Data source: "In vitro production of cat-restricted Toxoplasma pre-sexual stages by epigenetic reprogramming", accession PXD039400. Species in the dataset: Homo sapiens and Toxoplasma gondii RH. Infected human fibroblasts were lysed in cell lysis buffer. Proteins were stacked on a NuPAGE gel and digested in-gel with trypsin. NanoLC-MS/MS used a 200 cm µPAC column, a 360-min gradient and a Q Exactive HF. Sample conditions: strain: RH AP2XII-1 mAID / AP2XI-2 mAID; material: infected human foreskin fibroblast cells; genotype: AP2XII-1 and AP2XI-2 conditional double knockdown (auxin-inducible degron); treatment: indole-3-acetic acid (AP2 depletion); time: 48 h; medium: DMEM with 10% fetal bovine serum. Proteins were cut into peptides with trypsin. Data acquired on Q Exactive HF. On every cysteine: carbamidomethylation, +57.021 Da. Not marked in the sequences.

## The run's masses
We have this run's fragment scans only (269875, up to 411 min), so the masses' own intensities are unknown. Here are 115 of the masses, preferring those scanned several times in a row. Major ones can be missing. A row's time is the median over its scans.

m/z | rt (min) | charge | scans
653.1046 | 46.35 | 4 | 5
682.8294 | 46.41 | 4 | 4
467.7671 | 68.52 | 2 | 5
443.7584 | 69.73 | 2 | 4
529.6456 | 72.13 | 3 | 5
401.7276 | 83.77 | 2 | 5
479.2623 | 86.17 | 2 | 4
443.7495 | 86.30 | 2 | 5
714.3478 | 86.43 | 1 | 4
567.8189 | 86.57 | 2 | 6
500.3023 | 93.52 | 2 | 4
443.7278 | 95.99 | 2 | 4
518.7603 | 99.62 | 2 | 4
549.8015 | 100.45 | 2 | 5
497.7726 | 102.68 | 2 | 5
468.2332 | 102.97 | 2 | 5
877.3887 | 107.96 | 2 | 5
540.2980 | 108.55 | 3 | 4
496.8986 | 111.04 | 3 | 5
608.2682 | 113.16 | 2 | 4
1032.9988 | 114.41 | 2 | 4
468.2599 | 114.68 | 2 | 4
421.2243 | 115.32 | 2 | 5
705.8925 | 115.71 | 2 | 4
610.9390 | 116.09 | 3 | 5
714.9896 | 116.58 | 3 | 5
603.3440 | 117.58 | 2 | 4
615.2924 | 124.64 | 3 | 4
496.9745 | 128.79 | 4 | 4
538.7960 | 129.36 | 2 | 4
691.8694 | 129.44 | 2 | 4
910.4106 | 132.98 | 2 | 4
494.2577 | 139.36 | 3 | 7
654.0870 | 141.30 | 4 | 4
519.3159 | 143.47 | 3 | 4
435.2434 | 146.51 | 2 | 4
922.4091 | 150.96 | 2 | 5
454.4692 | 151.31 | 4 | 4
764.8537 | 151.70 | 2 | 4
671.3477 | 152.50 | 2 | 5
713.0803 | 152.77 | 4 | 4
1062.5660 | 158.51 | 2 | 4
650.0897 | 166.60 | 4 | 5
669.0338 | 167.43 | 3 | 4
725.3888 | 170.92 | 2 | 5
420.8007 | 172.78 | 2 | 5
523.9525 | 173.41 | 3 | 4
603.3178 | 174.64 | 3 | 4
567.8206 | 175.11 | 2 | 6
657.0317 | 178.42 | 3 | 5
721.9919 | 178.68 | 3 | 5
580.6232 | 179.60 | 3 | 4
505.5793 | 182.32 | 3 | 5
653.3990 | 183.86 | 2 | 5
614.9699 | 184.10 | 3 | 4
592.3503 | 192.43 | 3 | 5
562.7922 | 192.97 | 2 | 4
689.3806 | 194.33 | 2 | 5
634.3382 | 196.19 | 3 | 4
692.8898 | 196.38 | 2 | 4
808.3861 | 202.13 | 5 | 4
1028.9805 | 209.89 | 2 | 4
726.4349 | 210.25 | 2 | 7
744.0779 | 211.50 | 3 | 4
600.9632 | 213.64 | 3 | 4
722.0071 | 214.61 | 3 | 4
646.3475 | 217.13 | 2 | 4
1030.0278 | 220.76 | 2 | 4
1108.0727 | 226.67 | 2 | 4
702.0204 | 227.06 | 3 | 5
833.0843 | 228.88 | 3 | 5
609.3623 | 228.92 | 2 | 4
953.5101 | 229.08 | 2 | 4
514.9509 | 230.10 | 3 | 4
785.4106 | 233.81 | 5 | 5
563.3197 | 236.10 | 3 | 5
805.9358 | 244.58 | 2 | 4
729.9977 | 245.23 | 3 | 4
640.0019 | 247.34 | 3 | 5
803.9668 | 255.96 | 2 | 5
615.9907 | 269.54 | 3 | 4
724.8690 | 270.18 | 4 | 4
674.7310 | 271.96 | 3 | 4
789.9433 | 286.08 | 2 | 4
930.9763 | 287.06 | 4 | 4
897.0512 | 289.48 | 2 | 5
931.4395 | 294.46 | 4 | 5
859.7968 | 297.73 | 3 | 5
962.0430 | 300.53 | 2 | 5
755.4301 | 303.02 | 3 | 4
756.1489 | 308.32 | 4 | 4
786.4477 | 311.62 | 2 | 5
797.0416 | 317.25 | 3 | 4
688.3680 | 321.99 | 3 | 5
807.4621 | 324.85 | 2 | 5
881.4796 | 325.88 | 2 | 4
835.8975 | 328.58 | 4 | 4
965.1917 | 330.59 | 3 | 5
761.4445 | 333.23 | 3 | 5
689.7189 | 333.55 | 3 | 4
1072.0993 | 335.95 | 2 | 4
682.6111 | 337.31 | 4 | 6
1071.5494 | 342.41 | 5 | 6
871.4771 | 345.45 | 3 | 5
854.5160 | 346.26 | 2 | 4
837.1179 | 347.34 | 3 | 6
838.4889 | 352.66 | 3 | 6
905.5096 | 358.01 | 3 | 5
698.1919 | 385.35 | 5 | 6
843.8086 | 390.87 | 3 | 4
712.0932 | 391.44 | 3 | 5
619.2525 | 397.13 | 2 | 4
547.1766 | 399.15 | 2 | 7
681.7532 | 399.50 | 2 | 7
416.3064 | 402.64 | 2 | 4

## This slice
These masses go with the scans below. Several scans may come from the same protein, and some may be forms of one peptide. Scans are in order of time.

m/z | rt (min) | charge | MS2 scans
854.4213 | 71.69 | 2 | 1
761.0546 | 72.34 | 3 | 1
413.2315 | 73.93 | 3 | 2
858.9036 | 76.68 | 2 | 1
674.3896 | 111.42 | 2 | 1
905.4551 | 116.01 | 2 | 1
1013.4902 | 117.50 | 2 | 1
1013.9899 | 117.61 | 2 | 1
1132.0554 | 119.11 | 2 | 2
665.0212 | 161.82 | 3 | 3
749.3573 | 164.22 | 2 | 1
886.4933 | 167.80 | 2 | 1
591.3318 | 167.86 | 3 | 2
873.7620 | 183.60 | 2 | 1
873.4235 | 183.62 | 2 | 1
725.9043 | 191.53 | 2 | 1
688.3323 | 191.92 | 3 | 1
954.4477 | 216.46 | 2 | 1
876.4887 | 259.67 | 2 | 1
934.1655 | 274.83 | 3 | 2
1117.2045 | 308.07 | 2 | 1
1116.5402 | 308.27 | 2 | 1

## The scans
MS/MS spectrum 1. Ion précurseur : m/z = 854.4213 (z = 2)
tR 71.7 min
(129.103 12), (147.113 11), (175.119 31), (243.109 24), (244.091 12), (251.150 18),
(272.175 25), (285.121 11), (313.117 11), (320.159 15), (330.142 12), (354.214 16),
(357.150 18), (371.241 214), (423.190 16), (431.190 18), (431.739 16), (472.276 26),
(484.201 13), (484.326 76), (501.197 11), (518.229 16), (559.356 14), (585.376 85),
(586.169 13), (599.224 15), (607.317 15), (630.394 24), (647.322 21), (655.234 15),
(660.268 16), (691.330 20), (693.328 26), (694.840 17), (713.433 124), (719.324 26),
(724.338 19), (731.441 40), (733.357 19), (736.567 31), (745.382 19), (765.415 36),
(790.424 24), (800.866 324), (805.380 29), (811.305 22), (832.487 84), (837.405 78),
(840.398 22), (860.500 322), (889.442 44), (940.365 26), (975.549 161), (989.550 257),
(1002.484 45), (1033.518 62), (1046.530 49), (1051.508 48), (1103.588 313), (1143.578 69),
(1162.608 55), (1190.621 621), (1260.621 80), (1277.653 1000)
Ion assignments: 175.119 y1, 371.241 y3, 484.326 y4, 585.376 y5, 713.433 y6, 860.500 y7, 989.550 y8, 1103.588 y9, 1190.621 y10, 1277.653 y11, 431.190 b4, 354.214 y3-NH3, 1260.621 y11-NH3, 694.840 y12-NH3²⁺, 285.121 b3-H2O, 501.197 b5-NH3, 243.109 internal-NQ, 244.091 internal-NE, 330.142 internal-SNQ
Matches:
1. TSNQSSNEFQTLPVR - very high
Source protein: Orotidine 5'-phosphate decarboxylase (TGRH88_070470, A0A7J6K2L5, Toxoplasma gondii)

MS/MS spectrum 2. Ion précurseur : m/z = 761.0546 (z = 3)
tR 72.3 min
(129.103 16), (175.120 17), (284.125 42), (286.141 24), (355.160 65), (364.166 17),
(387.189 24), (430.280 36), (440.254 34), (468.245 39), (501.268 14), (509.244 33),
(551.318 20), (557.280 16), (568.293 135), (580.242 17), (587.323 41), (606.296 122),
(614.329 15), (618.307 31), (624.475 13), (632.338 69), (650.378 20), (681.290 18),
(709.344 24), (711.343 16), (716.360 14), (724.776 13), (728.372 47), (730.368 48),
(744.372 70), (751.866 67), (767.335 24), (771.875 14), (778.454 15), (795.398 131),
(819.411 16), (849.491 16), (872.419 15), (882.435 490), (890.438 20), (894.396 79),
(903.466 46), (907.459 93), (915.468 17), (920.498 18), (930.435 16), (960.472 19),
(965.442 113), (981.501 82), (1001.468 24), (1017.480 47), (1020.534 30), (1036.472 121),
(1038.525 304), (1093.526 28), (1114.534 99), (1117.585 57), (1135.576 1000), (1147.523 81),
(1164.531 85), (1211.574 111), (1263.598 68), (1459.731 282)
Ion assignments: 364.166 y3, 580.242 y5, 681.290 y6, 894.396 y8, 965.442 y9, 1036.472 y10, 1164.531 y11, 1263.598 y12, 1459.731 y14, 730.368 y14²⁺, 907.459 y17²⁺, 284.125 b3, 355.160 b4, 468.245 b5, 129.103 y1-H2O, 1147.523 y11-NH3, 501.268 b10-NH3²⁺, 440.254 a5, 551.318 internal-PEKPV
Matches:
1. PADALPEKPVVQAAVNTSEGCK - very high
Source protein: Orotidine 5'-phosphate decarboxylase (TGRH88_070470, A0A7J6K2L5, Toxoplasma gondii)

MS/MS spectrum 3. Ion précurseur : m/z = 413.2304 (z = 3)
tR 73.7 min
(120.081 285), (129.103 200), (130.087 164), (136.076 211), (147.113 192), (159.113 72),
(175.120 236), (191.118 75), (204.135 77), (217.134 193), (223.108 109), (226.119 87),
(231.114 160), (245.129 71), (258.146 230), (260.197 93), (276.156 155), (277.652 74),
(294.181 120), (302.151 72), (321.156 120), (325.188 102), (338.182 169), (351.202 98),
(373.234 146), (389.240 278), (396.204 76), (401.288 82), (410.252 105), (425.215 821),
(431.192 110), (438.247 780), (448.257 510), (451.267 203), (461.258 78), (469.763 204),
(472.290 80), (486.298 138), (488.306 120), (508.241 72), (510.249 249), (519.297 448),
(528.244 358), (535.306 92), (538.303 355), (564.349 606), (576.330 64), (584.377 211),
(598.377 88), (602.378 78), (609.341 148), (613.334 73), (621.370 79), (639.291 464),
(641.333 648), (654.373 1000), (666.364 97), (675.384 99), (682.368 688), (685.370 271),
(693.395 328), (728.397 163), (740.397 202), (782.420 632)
Ion assignments: 175.120 y1, 338.182 y2, 425.215 y3, 538.303 y4, 685.370 y5, 782.420 y6, 469.763 y7²⁺, 519.297 y8²⁺, 321.156 y2-NH3, 461.258 y7-NH3²⁺, 438.247 b4-H2O, 535.306 b5-H2O, 682.368 b6-H2O, 120.081 imm(F), 136.076 imm(Y)
Matches:
1. EAVRPFLSYR - very high
Source protein: Orotidine 5'-phosphate decarboxylase (TGRH88_070470, A0A7J6K2L5, Toxoplasma gondii)

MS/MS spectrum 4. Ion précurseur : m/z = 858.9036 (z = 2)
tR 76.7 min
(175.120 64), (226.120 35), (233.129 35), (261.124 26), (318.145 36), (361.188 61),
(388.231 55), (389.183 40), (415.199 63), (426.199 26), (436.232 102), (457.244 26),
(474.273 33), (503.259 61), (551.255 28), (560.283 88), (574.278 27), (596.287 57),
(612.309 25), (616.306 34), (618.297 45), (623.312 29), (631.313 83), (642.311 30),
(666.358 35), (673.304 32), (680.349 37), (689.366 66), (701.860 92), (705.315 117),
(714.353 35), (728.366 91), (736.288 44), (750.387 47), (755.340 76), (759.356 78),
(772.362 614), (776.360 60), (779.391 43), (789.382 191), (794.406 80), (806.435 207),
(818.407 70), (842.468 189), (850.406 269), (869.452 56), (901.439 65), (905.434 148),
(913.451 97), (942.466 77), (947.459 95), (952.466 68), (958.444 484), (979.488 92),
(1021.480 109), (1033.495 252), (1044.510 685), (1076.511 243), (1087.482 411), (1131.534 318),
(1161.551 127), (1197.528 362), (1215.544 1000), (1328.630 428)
Ion assignments: 175.120 y1, 772.362 y6, 958.444 y7, 1087.482 y8, 1215.544 y9, 1328.630 y10, 226.120 b3, 389.183 b4, 415.199 y3-H2O, 755.340 y6-NH3, 1197.528 y9-H2O, 612.309 b6-H2O, 361.188 a4, 233.129 internal-PY-CO, 261.124 internal-PY, 318.145 internal-GPY, 631.313 internal-PYIQE
Matches:
1. AGPYIQEWPQNEER - very high
Source protein: Putative transmembrane protein (BN1205_091910, A0A0F7UXW1, Toxoplasma gondii)
Further peaks fit a co-eluting peptide: QISNLQQSISDAEQR (2+), giving 503.259 y4, 705.315 y6, 818.407 y7, 905.434 y8, 1033.495 y9, 1161.551 y10

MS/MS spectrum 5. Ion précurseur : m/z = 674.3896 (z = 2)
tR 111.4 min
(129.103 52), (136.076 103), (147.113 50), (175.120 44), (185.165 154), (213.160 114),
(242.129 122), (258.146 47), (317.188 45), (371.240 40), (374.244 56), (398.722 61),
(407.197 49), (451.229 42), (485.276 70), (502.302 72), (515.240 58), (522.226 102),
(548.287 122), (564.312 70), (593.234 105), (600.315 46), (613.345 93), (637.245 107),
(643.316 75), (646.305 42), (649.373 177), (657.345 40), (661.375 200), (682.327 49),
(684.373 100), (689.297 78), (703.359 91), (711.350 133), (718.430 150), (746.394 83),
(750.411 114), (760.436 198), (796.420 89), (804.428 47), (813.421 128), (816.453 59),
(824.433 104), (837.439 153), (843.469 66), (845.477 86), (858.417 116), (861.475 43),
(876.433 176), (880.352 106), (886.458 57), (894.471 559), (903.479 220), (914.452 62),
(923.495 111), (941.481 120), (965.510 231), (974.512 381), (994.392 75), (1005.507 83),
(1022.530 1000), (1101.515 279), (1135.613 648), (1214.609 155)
Ion assignments: 147.113 y1, 374.244 y3, 502.302 y4, 649.373 y5, 750.411 y6, 837.439 y7, 894.471 y8, 965.510 y9, 1022.530 y10, 1135.613 y11, 213.160 b2, 129.103 y1-H2O, 485.276 y4-NH3, 1005.507 y10-NH3, 185.165 a2
Matches:
1. LVLGAGSTFQNIK - very high
Source protein: Ribosomal protein/NADH dehydrogenase domain-containing protein (BN1205_065840, B9Q7N4, Toxoplasma gondii)

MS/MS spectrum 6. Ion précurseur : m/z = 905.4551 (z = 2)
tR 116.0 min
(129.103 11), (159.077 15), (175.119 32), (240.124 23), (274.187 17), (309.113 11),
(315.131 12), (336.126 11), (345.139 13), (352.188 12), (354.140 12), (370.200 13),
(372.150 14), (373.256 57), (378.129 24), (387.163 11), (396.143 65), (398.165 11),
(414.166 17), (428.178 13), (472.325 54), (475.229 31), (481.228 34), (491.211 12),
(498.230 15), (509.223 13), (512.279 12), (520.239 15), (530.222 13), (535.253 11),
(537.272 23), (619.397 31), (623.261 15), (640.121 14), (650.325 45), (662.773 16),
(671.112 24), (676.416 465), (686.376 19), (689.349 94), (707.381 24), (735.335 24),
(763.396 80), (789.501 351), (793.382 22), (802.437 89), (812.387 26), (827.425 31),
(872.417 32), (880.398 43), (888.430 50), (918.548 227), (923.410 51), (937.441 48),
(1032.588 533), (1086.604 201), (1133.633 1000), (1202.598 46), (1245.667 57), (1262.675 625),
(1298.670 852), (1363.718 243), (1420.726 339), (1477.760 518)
Ion assignments: 175.119 y1, 274.187 y2, 373.256 y3, 472.325 y4, 619.397 y5, 676.416 y6, 789.501 y7, 918.548 y8, 1032.588 y9, 1133.633 y10, 1262.675 y11, 1363.718 y12, 1420.726 y13, 1477.760 y14, 159.077 b2, 1245.667 y11-NH3, 315.131 b4-H2O, 372.150 b5-H2O, 530.222 b7-H2O, 345.139 internal-ETN
Matches:
1. SASSGGTETNEIGFVVVR - very high
Source protein: Small nuclear ribonucleoprotein G (BN1205_099900, B9PIY4, Toxoplasma gondii)

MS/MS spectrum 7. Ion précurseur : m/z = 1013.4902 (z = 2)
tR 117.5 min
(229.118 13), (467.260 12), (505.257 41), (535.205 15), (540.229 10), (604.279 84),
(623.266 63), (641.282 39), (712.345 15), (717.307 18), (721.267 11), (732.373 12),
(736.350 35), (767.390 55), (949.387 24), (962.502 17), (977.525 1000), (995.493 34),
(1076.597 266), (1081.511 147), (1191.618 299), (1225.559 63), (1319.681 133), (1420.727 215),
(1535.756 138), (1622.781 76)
Ion assignments: 505.257 y4, 767.390 y6, 977.525 y8, 1076.597 y9, 1191.618 y10, 1319.681 y11, 1420.727 y12, 1535.756 y13, 1622.781 y14, 229.118 b2, 949.387 b9, 732.373 internal-PLYVQM
Matches:
1. VESSSDTQDVPLYVQMAR picked at isotope +1 - very high
Source protein: Orotidine 5'-phosphate decarboxylase (TGRH88_070470, A0A7J6K2L5, Toxoplasma gondii)

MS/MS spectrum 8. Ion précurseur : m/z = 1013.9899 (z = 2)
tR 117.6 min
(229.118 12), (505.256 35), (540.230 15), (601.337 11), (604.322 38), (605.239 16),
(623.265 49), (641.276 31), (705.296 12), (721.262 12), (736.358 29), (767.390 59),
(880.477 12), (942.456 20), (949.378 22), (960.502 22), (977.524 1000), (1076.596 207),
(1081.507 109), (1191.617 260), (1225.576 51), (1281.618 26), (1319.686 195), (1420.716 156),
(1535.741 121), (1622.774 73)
Ion assignments: 505.256 y4, 604.322 y5, 767.390 y6, 880.477 y7, 977.524 y8, 1076.596 y9, 1191.617 y10, 1319.686 y11, 1420.716 y12, 1535.741 y13, 1622.774 y14, 229.118 b2, 605.239 b6, 949.378 b9, 960.502 y8-NH3, 601.337 internal-PLYVQ
Matches:
1. VESSSDTQDVPLYVQMAR picked at isotope +2 - very high
Source protein: Orotidine 5'-phosphate decarboxylase (TGRH88_070470, A0A7J6K2L5, Toxoplasma gondii)

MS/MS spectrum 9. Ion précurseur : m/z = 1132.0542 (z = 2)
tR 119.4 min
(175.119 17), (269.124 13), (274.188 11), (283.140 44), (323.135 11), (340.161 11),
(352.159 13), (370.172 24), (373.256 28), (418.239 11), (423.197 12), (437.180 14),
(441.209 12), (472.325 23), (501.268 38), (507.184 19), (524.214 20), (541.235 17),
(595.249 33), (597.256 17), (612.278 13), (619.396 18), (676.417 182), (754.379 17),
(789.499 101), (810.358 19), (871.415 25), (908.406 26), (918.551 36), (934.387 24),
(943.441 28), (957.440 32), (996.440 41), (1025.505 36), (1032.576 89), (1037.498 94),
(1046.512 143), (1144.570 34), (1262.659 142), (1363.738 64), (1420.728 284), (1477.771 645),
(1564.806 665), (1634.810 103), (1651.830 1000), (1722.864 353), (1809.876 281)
Against scan 6, this peptide measures about 453.20 Da heavier. The peaks in common include that scan's y6, y7, y8, y9, y11, y12, y13 and y14. Moved by the same mass: that scan's b2 to 612.278 (b7 here).
Ion assignments: 175.119 y1, 274.188 y2, 373.256 y3, 472.325 y4, 619.396 y5, 676.417 y6, 789.499 y7, 918.551 y8, 1032.576 y9, 1262.659 y11, 1363.738 y12, 1420.728 y13, 1477.771 y14, 1564.806 y15, 1651.830 y16, 1722.864 y17, 1809.876 y18, 1046.512 y21²⁺, 269.124 b3, 340.161 b4, 541.235 b6, 612.278 b7, 1634.810 y16-NH3, 1037.498 y21-H2O²⁺, 323.135 b4-NH3, 437.180 b5-NH3, 524.214 b6-NH3, 595.249 b7-NH3, 283.140 internal-NPA, 370.172 internal-PANS, 441.209 internal-PANSA
Matches:
1. GNPANSASSGGTETNEIGFVVVR - very high
Source protein: Small nuclear ribonucleoprotein G (BN1205_099900, B9PIY4, Toxoplasma gondii)

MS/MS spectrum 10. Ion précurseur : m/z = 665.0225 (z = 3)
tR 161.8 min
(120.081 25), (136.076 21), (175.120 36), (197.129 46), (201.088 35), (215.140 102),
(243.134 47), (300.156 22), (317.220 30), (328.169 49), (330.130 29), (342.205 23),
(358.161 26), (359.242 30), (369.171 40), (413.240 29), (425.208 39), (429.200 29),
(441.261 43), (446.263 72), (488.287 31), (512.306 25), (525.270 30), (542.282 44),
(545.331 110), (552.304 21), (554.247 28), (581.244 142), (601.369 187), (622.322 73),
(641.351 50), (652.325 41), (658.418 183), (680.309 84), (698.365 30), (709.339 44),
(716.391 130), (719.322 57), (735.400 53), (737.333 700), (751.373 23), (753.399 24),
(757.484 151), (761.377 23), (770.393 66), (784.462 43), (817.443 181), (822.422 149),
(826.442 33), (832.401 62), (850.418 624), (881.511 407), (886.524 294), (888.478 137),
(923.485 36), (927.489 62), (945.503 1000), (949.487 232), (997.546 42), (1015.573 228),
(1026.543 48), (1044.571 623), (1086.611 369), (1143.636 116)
Ion assignments: 175.120 y1, 359.242 y3, 488.287 y4, 601.369 y5, 716.391 y6, 817.443 y7, 888.478 y8, 945.503 y9, 1044.571 y10, 1143.636 y11, 581.244 b7, 680.309 b8, 737.333 b9, 369.171 b9²⁺, 850.418 b10, 949.487 b11, 753.399 b17²⁺, 927.489 y9-H2O, 719.322 b9-H2O, 832.401 b10-H2O, 709.339 a9, 822.422 a10, 201.088 internal-EA, 215.140 internal-IE-CO, 243.134 internal-IE, 358.161 internal-DIE, 429.200 internal-DIEA
Matches:
1. HNASGGGVGLVVGATDIEALR - very high
Source protein: Orotidine 5'-phosphate decarboxylase (TGRH88_070470, A0A7J6K2L5, Toxoplasma gondii)

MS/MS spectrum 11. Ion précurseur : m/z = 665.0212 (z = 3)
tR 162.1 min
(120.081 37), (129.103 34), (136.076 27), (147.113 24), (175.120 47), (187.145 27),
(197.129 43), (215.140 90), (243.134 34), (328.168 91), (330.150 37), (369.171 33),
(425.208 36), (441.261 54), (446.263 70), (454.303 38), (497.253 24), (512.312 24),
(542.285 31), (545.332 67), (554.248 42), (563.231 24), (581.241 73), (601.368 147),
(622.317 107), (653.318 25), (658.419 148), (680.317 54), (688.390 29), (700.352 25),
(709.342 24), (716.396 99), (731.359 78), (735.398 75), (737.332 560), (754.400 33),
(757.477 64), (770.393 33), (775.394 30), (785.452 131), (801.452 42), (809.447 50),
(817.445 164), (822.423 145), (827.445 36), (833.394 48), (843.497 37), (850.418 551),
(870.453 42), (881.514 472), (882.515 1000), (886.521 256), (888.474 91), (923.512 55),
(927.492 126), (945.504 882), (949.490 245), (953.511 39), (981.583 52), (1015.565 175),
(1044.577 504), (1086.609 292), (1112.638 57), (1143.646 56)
The same precursor as scan 10 and at about the same time. Recurring here: scan 10's y1, y5, y6, y7, y8, y9, y10 and y11.
Ion assignments: 175.120 y1, 601.368 y5, 716.396 y6, 817.445 y7, 888.474 y8, 945.504 y9, 1044.577 y10, 1143.646 y11, 581.241 b7, 680.317 b8, 737.332 b9, 369.171 b9²⁺, 850.418 b10, 949.490 b11, 927.492 y9-H2O, 827.445 y18-NH3²⁺, 563.231 b7-H2O, 833.394 b10-NH3, 709.342 a9, 822.423 a10, 215.140 internal-IE-CO, 243.134 internal-IE
Matches:
1. HNASGGGVGLVVGATDIEALR - very high
Source protein: Orotidine 5'-phosphate decarboxylase (TGRH88_070470, A0A7J6K2L5, Toxoplasma gondii)

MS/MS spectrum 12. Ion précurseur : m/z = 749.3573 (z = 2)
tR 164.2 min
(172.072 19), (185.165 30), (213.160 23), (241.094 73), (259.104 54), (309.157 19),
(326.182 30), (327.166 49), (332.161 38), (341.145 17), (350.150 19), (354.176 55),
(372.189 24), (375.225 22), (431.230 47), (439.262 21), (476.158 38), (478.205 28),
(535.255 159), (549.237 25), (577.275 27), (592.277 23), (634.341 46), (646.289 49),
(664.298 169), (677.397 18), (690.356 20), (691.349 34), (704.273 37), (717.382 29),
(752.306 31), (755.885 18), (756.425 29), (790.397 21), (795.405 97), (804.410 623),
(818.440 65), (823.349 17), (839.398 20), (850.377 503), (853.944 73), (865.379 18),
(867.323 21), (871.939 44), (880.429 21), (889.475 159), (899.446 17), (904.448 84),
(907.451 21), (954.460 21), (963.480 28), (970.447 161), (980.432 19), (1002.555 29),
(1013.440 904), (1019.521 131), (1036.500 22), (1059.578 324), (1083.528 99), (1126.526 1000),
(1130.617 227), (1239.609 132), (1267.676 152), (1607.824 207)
Ion assignments: 375.225 y3, 535.255 y4, 664.298 y5, 850.377 y6, 1013.440 y7, 1126.526 y8, 1239.609 y9, 172.072 b2, 259.104 b3, 372.189 b4, 646.289 y5-H2O, 241.094 b3-H2O, 354.176 b4-H2O, 350.150 internal-YW, 476.158 internal-WEC, 592.277 internal-LYWE
Matches:
1. GNSILYWECLDK - very high
Source protein: Small nuclear ribonucleoprotein G (BN1205_099900, B9PIY4, Toxoplasma gondii)

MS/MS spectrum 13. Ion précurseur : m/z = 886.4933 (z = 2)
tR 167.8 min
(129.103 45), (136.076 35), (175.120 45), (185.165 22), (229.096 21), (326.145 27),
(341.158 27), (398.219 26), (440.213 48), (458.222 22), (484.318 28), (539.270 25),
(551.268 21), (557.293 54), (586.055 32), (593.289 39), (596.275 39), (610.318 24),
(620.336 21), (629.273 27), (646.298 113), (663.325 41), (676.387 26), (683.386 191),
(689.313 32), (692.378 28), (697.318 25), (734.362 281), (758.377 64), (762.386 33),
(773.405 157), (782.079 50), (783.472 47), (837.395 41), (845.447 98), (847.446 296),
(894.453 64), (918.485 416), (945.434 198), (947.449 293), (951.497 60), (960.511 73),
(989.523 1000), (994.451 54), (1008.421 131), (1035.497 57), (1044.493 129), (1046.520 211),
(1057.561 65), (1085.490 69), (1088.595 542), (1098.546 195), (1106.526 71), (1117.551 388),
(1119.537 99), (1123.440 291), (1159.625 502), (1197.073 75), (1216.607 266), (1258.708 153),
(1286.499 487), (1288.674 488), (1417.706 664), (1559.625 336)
Ion assignments: 175.120 y1, 663.325 y5, 734.362 y6, 847.446 y7, 918.485 y8, 989.523 y9, 1088.595 y10, 1159.625 y11, 1288.674 y12, 1417.706 y13, 773.405 y14²⁺, 484.318 b4, 783.472 b7, 646.298 y5-NH3, 683.386 b13-NH3²⁺, 458.222 internal-KEEA
Matches:
1. LLKEEAVAAIACLSQR - very high
Source protein: Uncharacterized protein (TGVEG_270360, V4ZME6, Toxoplasma gondii)

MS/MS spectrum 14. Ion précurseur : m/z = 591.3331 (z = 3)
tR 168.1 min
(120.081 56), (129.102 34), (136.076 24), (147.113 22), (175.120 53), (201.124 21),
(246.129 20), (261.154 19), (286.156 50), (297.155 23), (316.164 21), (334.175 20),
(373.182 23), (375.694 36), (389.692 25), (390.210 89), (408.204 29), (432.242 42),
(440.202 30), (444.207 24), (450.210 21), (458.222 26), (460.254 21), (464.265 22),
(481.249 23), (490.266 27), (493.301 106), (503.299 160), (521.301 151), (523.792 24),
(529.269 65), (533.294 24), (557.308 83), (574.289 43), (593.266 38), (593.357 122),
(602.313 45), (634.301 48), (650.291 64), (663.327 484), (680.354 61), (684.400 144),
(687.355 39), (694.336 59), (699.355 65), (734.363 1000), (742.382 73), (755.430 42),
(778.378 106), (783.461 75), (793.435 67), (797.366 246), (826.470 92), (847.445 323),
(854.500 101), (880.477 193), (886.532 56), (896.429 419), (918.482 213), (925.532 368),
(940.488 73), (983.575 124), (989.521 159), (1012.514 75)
Same neutral mass as scan 13, at another charge and at about the same time. The peaks in common include that scan's b7, y1, y5, y6, y7, y8 and y9.
Ion assignments: 175.120 y1, 390.210 y3, 503.299 y4, 663.327 y5, 734.363 y6, 847.445 y7, 918.482 y8, 989.521 y9, 684.400 b6, 783.461 b7, 854.500 b8, 925.532 b9, 286.156 y2-NH3, 373.182 y3-NH3, 201.124 internal-LS, 458.222 internal-KEEA
Matches:
1. LLKEEAVAAIACLSQR - very high
Source protein: Uncharacterized protein (TGVEG_270360, V4ZME6, Toxoplasma gondii)

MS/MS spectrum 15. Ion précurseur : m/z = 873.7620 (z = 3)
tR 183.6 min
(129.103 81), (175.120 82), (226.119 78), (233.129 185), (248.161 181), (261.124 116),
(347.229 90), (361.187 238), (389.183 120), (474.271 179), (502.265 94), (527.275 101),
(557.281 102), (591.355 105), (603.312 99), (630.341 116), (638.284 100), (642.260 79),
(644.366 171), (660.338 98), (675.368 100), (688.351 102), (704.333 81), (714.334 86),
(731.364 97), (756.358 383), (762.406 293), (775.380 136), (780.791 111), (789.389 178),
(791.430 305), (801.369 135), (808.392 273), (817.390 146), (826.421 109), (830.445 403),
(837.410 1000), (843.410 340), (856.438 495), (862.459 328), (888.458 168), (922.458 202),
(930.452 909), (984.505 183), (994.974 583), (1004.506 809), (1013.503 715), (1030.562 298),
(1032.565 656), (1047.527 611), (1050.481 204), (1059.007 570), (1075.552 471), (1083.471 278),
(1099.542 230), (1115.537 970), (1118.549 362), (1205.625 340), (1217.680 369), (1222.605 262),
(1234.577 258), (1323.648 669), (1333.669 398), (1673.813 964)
Ion assignments: 248.161 y2, 347.229 y3, 591.355 y5, 1205.625 y10, 603.312 y10²⁺, 1673.813 y14, 837.410 y14²⁺, 930.452 y15²⁺, 994.974 y16²⁺, 1059.007 y17²⁺, 1115.537 y18²⁺, 226.119 b3, 389.183 b4, 502.265 b5, 129.103 y1-H2O, 1050.481 y17-NH3²⁺, 361.187 a4, 474.271 a5, 817.390 internal-PYIQEW
Matches:
1. AGPYIQEWPQNEERDVDMLVTK picked at isotope +1 - high
Source protein: Putative transmembrane protein (BN1205_091910, A0A0F7UXW1, Toxoplasma gondii)

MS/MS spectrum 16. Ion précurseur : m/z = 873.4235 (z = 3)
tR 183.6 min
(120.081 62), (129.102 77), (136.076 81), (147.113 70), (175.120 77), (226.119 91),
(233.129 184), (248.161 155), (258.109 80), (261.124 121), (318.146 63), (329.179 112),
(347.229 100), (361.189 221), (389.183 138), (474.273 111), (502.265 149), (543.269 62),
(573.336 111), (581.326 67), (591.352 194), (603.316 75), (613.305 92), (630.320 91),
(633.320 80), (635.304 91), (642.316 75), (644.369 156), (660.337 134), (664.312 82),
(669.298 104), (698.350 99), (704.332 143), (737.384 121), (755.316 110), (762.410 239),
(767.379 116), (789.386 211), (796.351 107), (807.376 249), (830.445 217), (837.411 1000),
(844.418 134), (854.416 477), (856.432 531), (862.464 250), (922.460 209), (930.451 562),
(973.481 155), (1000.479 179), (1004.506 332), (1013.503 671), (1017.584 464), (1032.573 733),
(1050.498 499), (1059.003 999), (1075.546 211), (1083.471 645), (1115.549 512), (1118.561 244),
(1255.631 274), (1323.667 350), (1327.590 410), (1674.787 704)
Ion assignments: 147.113 y1, 248.161 y2, 347.229 y3, 591.352 y5, 603.316 y10²⁺, 837.411 y14²⁺, 930.451 y15²⁺, 1059.003 y17²⁺, 1115.549 y18²⁺, 226.119 b3, 389.183 b4, 502.265 b5, 630.320 b6, 129.102 y1-H2O, 573.336 y5-H2O, 1050.498 y17-NH3²⁺, 613.305 b6-NH3, 361.189 a4, 474.273 a5, 318.146 internal-GPY, 136.076 imm(Y)
Matches:
1. AGPYIQEWPQNEERDVDMLVTK - very high
Source protein: Putative transmembrane protein (BN1205_091910, A0A0F7UXW1, Toxoplasma gondii)

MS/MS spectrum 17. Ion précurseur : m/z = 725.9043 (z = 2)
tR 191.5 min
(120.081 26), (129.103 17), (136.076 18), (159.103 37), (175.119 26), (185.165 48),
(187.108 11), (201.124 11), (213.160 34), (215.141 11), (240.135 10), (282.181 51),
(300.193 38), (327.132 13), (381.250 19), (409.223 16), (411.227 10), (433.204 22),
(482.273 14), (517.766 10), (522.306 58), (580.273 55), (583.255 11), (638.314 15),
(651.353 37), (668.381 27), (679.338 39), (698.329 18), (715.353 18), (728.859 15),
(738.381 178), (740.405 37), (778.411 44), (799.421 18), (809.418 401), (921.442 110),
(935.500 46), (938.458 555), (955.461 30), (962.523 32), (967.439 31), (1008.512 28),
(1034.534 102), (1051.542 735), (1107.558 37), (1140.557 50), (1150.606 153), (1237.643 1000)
Ion assignments: 175.119 y1, 409.223 y3, 522.306 y4, 651.353 y5, 738.381 y6, 809.418 y7, 938.458 y8, 1051.542 y9, 1150.606 y10, 1237.643 y11, 213.160 b2, 300.193 b3, 921.442 y8-NH3, 517.766 y9-NH3²⁺, 282.181 b3-H2O, 381.250 b4-H2O, 185.165 a2, 187.108 internal-VS, 201.124 internal-LS, 120.081 imm(F)
Matches:
1. IVSVLEASELSFR picked at isotope +1 - very high
Source protein: Putative transmembrane protein (BN1205_091910, A0A0F7UXW1, Toxoplasma gondii)

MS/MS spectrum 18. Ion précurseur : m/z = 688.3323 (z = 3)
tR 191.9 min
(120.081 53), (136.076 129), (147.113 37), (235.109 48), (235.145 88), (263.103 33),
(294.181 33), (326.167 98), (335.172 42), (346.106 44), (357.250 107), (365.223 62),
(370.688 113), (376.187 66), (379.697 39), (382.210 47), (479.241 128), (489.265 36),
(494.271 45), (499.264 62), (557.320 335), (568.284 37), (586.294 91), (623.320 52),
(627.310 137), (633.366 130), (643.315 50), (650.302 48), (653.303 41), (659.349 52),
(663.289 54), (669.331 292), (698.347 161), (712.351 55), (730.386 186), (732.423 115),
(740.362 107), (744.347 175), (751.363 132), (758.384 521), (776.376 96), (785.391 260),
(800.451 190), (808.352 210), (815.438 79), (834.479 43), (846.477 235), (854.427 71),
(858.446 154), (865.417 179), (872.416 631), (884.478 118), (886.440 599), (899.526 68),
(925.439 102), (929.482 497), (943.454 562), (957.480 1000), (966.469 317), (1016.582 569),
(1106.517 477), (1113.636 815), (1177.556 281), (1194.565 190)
Ion assignments: 147.113 y1, 294.181 y2, 365.223 y3, 627.310 y5, 698.347 y6, 785.391 y7, 872.416 y8, 943.454 y9, 1106.517 y10, 1177.556 y11, 653.303 y12²⁺, 925.439 y18²⁺, 499.264 b5, 586.294 b6, 758.384 b8, 379.697 b8²⁺, 886.440 b9, 957.480 b10, 479.241 b10²⁺, 568.284 b6-H2O, 669.331 b7-H2O, 335.172 b7-H2O²⁺, 740.362 b8-H2O, 370.688 b8-H2O²⁺, 730.386 a8, 858.446 a9, 929.482 a10, 235.109 internal-AY, 263.103 internal-FD, 120.081 imm(F), 136.076 imm(Y)
Matches:
1. RGDIGSTAQAYASSAFDAFK - very high
Source protein: Orotidine 5'-phosphate decarboxylase (TGRH88_070470, A0A7J6K2L5, Toxoplasma gondii)
Further peaks fit a co-eluting peptide: YVPGLNVFEPIK (2+), giving 357.250 y3, 633.366 y5, 846.477 y7, 1016.582 y9, 1113.636 y10

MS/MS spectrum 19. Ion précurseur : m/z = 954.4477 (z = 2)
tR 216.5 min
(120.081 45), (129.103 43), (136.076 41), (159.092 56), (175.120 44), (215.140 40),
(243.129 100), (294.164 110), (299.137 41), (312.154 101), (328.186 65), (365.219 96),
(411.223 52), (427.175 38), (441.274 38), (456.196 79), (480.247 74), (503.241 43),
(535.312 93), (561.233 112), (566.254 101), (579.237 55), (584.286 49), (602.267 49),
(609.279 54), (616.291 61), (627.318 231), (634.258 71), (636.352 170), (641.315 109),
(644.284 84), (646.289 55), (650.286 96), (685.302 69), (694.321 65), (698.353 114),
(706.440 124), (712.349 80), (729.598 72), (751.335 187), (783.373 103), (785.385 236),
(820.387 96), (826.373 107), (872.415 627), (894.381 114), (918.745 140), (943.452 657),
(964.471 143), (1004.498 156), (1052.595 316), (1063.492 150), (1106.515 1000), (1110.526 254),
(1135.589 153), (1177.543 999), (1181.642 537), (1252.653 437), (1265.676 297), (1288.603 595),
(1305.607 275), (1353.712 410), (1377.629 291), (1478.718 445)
Ion assignments: 365.219 y3, 480.247 y4, 627.318 y5, 698.353 y6, 785.385 y7, 872.415 y8, 943.452 y9, 1106.515 y10, 1177.543 y11, 1305.607 y12, 602.267 b7, 129.103 y1-H2O, 1288.603 y12-NH3, 783.373 b9-H2O, 120.081 imm(F), 136.076 imm(Y)
Matches:
1. GDIGSTAQAYASSAFDAFK picked at isotope +1 - very high
Source protein: Orotidine 5'-phosphate decarboxylase (TGRH88_070470, A0A7J6K2L5, Toxoplasma gondii)

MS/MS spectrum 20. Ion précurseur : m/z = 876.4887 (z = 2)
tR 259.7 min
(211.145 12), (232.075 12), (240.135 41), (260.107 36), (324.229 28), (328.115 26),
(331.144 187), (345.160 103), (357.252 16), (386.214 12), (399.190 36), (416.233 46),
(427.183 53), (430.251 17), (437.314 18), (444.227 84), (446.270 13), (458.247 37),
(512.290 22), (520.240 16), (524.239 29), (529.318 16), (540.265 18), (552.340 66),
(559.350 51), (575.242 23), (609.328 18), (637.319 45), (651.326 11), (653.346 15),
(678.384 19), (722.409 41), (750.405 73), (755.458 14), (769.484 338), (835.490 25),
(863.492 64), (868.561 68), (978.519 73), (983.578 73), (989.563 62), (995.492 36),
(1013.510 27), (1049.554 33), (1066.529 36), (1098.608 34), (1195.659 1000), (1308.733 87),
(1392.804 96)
Ion assignments: 559.350 y5, 769.484 y7, 868.561 y8, 983.578 y9, 1098.608 y10, 1195.659 y11, 1308.733 y12, 260.107 b2, 331.144 b3, 444.227 b4, 416.233 a4, 211.145 internal-IP, 232.075 internal-CA, 324.229 internal-LIP, 328.115 internal-PDD, 345.160 internal-CAL, 427.183 internal-PDDV, 437.314 internal-PILL, 458.247 internal-CALI, 524.239 internal-PDDVP, 552.340 internal-PILLD, 637.319 internal-PDDVPI
Matches:
1. VCALIPDDVPILLDAK - very high
Source protein: Orotidine 5'-phosphate decarboxylase (TGRH88_070470, A0A7J6K2L5, Toxoplasma gondii)

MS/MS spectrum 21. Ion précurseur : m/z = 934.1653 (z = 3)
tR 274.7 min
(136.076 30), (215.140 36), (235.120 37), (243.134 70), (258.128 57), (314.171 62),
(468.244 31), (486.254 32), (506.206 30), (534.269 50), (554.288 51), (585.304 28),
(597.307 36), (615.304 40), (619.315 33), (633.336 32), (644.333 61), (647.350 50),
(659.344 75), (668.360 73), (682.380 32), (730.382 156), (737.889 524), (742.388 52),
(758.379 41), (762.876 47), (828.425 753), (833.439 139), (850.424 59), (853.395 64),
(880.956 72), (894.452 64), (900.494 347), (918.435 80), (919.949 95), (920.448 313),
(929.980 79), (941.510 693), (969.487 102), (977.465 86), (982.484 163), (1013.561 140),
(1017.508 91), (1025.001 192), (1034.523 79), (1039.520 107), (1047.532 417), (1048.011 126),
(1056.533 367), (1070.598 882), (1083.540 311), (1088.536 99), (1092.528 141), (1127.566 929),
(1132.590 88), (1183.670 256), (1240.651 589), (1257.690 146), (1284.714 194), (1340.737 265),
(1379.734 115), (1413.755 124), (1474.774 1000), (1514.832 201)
Ion assignments: 644.333 y6, 828.425 y8, 941.510 y9, 1056.533 y10, 1127.566 y11, 1240.651 y12, 1474.774 y14, 737.889 y14²⁺, 929.980 y18²⁺, 243.134 b2, 314.171 b3, 615.304 b6, 1039.520 y10-NH3, 215.140 a2, 235.120 internal-PH, 534.269 internal-PHIAD, 647.350 internal-PHIADL
Matches:
1. IEAVDSLLTVGLDPHIADLPSPATAER - high
Source protein: Orotidine 5'-phosphate decarboxylase (TGRH88_070470, A0A7J6K2L5, Toxoplasma gondii)

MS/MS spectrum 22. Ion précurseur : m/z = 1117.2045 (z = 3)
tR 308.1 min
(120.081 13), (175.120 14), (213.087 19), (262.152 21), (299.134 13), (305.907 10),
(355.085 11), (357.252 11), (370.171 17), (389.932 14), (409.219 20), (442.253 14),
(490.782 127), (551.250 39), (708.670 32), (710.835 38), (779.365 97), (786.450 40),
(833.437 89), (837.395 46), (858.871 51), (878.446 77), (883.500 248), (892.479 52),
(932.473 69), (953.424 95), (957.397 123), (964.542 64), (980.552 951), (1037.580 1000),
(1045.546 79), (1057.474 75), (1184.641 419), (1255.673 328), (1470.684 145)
Ion assignments: 175.120 y1, 786.450 y7, 883.500 y8, 442.253 y8²⁺, 980.552 y9, 490.782 y9²⁺, 1037.580 y10, 1184.641 y11, 1255.673 y12, 213.087 b2-H2O, 299.134 internal-PNS, 370.171 internal-PNSA, 120.081 imm(F)
Matches:
1. ETLPFTCCYKPNSAFFEAFGPPGLQALER picked at isotope +2 - moderate
2. ETLPFTCCYKPN[+0.9840]SAFFEAFGPPGLQALER picked at isotope +1 - very low
Source protein: Orotidine 5'-phosphate decarboxylase (TGRH88_070470, A0A7J6K2L5, Toxoplasma gondii)

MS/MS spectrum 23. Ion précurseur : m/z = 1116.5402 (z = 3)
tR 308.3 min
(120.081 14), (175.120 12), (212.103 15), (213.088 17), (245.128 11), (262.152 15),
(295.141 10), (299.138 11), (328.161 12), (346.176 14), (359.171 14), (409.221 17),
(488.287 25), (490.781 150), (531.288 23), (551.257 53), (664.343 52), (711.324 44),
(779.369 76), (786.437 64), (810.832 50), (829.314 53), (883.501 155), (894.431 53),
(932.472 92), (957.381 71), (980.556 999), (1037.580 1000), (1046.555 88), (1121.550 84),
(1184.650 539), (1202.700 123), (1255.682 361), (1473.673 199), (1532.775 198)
Ion assignments: 175.120 y1, 488.287 y4, 883.501 y8, 980.556 y9, 490.781 y9²⁺, 1037.580 y10, 1184.650 y11, 1255.682 y12, 213.088 b2-H2O, 212.103 internal-PN, 245.128 internal-PF, 299.138 internal-PNS, 346.176 internal-PFT, 120.081 imm(F)
Matches:
1. ETLPFTCCYKPNSAFFEAFGPPGLQALER - high
Source protein: Orotidine 5'-phosphate decarboxylase (TGRH88_070470, A0A7J6K2L5, Toxoplasma gondii)

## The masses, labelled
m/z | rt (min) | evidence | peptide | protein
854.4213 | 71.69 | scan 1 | TSNQSSNEFQTLPVR | Orotidine 5'-phosphate decarboxylase (A0A7J6K2L5)
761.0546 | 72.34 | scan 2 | PADALPEKPVVQAAVNTSEGCK | Orotidine 5'-phosphate decarboxylase (A0A7J6K2L5)
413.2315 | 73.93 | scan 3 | EAVRPFLSYR | Orotidine 5'-phosphate decarboxylase (A0A7J6K2L5)
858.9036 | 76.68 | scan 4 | AGPYIQEWPQNEER | Putative transmembrane protein (A0A0F7UXW1)
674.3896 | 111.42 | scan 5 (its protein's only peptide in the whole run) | LVLGAGSTFQNIK | Ribosomal protein/NADH dehydrogenase domain-containing protein (B9Q7N4) (rests on one peptide)
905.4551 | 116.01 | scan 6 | SASSGGTETNEIGFVVVR | Small nuclear ribonucleoprotein G (B9PIY4)
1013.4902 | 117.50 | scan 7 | VESSSDTQDVPLYVQMAR picked at isotope +1 | Orotidine 5'-phosphate decarboxylase (A0A7J6K2L5)
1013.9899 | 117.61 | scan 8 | VESSSDTQDVPLYVQMAR picked at isotope +2 | Orotidine 5'-phosphate decarboxylase (A0A7J6K2L5)
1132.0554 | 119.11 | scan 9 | GNPANSASSGGTETNEIGFVVVR | Small nuclear ribonucleoprotein G (B9PIY4)
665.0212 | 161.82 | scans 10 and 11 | HNASGGGVGLVVGATDIEALR | Orotidine 5'-phosphate decarboxylase (A0A7J6K2L5)
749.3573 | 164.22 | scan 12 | GNSILYWECLDK | Small nuclear ribonucleoprotein G (B9PIY4)
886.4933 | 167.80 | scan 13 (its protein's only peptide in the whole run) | LLKEEAVAAIACLSQR | Uncharacterized protein (V4ZME6) (rests on one peptide)
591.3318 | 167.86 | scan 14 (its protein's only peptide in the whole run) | LLKEEAVAAIACLSQR | Uncharacterized protein (V4ZME6) (rests on one peptide)
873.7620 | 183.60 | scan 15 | AGPYIQEWPQNEERDVDMLVTK picked at isotope +1 | Putative transmembrane protein (A0A0F7UXW1)
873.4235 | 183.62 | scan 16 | AGPYIQEWPQNEERDVDMLVTK | Putative transmembrane protein (A0A0F7UXW1)
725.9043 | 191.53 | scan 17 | IVSVLEASELSFR picked at isotope +1 | Putative transmembrane protein (A0A0F7UXW1)
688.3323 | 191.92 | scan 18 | RGDIGSTAQAYASSAFDAFK | Orotidine 5'-phosphate decarboxylase (A0A7J6K2L5)
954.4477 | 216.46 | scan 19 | GDIGSTAQAYASSAFDAFK picked at isotope +1 | Orotidine 5'-phosphate decarboxylase (A0A7J6K2L5)
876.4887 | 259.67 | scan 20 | VCALIPDDVPILLDAK | Orotidine 5'-phosphate decarboxylase (A0A7J6K2L5)
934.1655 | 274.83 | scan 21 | IEAVDSLLTVGLDPHIADLPSPATAER | Orotidine 5'-phosphate decarboxylase (A0A7J6K2L5)
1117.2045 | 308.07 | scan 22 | ETLPFTCCYKPNSAFFEAFGPPGLQALER picked at isotope +2 (uncertain) | Orotidine 5'-phosphate decarboxylase (A0A7J6K2L5)
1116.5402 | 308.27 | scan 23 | ETLPFTCCYKPNSAFFEAFGPPGLQALER | Orotidine 5'-phosphate decarboxylase (A0A7J6K2L5)

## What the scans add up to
- Scans 1, 2, 3, 7, 8, 10, 11, 18, 19, 20, 21, 22 and 23: 10 peptides of Orotidine 5'-phosphate decarboxylase (TGRH88_070470, A0A7J6K2L5, Toxoplasma gondii). These scans cover residues 2-23, 33-59, 70-134, 147-156, 166-198 and 223-243 of its 320 residues.
- Scans 4, 15, 16 and 17: 3 peptides of Putative transmembrane protein (BN1205_091910, A0A0F7UXW1, Toxoplasma gondii). These scans cover residues 301-322 and 431-443 of its 601 residues.
- Scans 6, 9 and 12: 3 peptides of Small nuclear ribonucleoprotein G (BN1205_099900, B9PIY4, Toxoplasma gondii). These scans cover residues 55-89 of its 93 residues.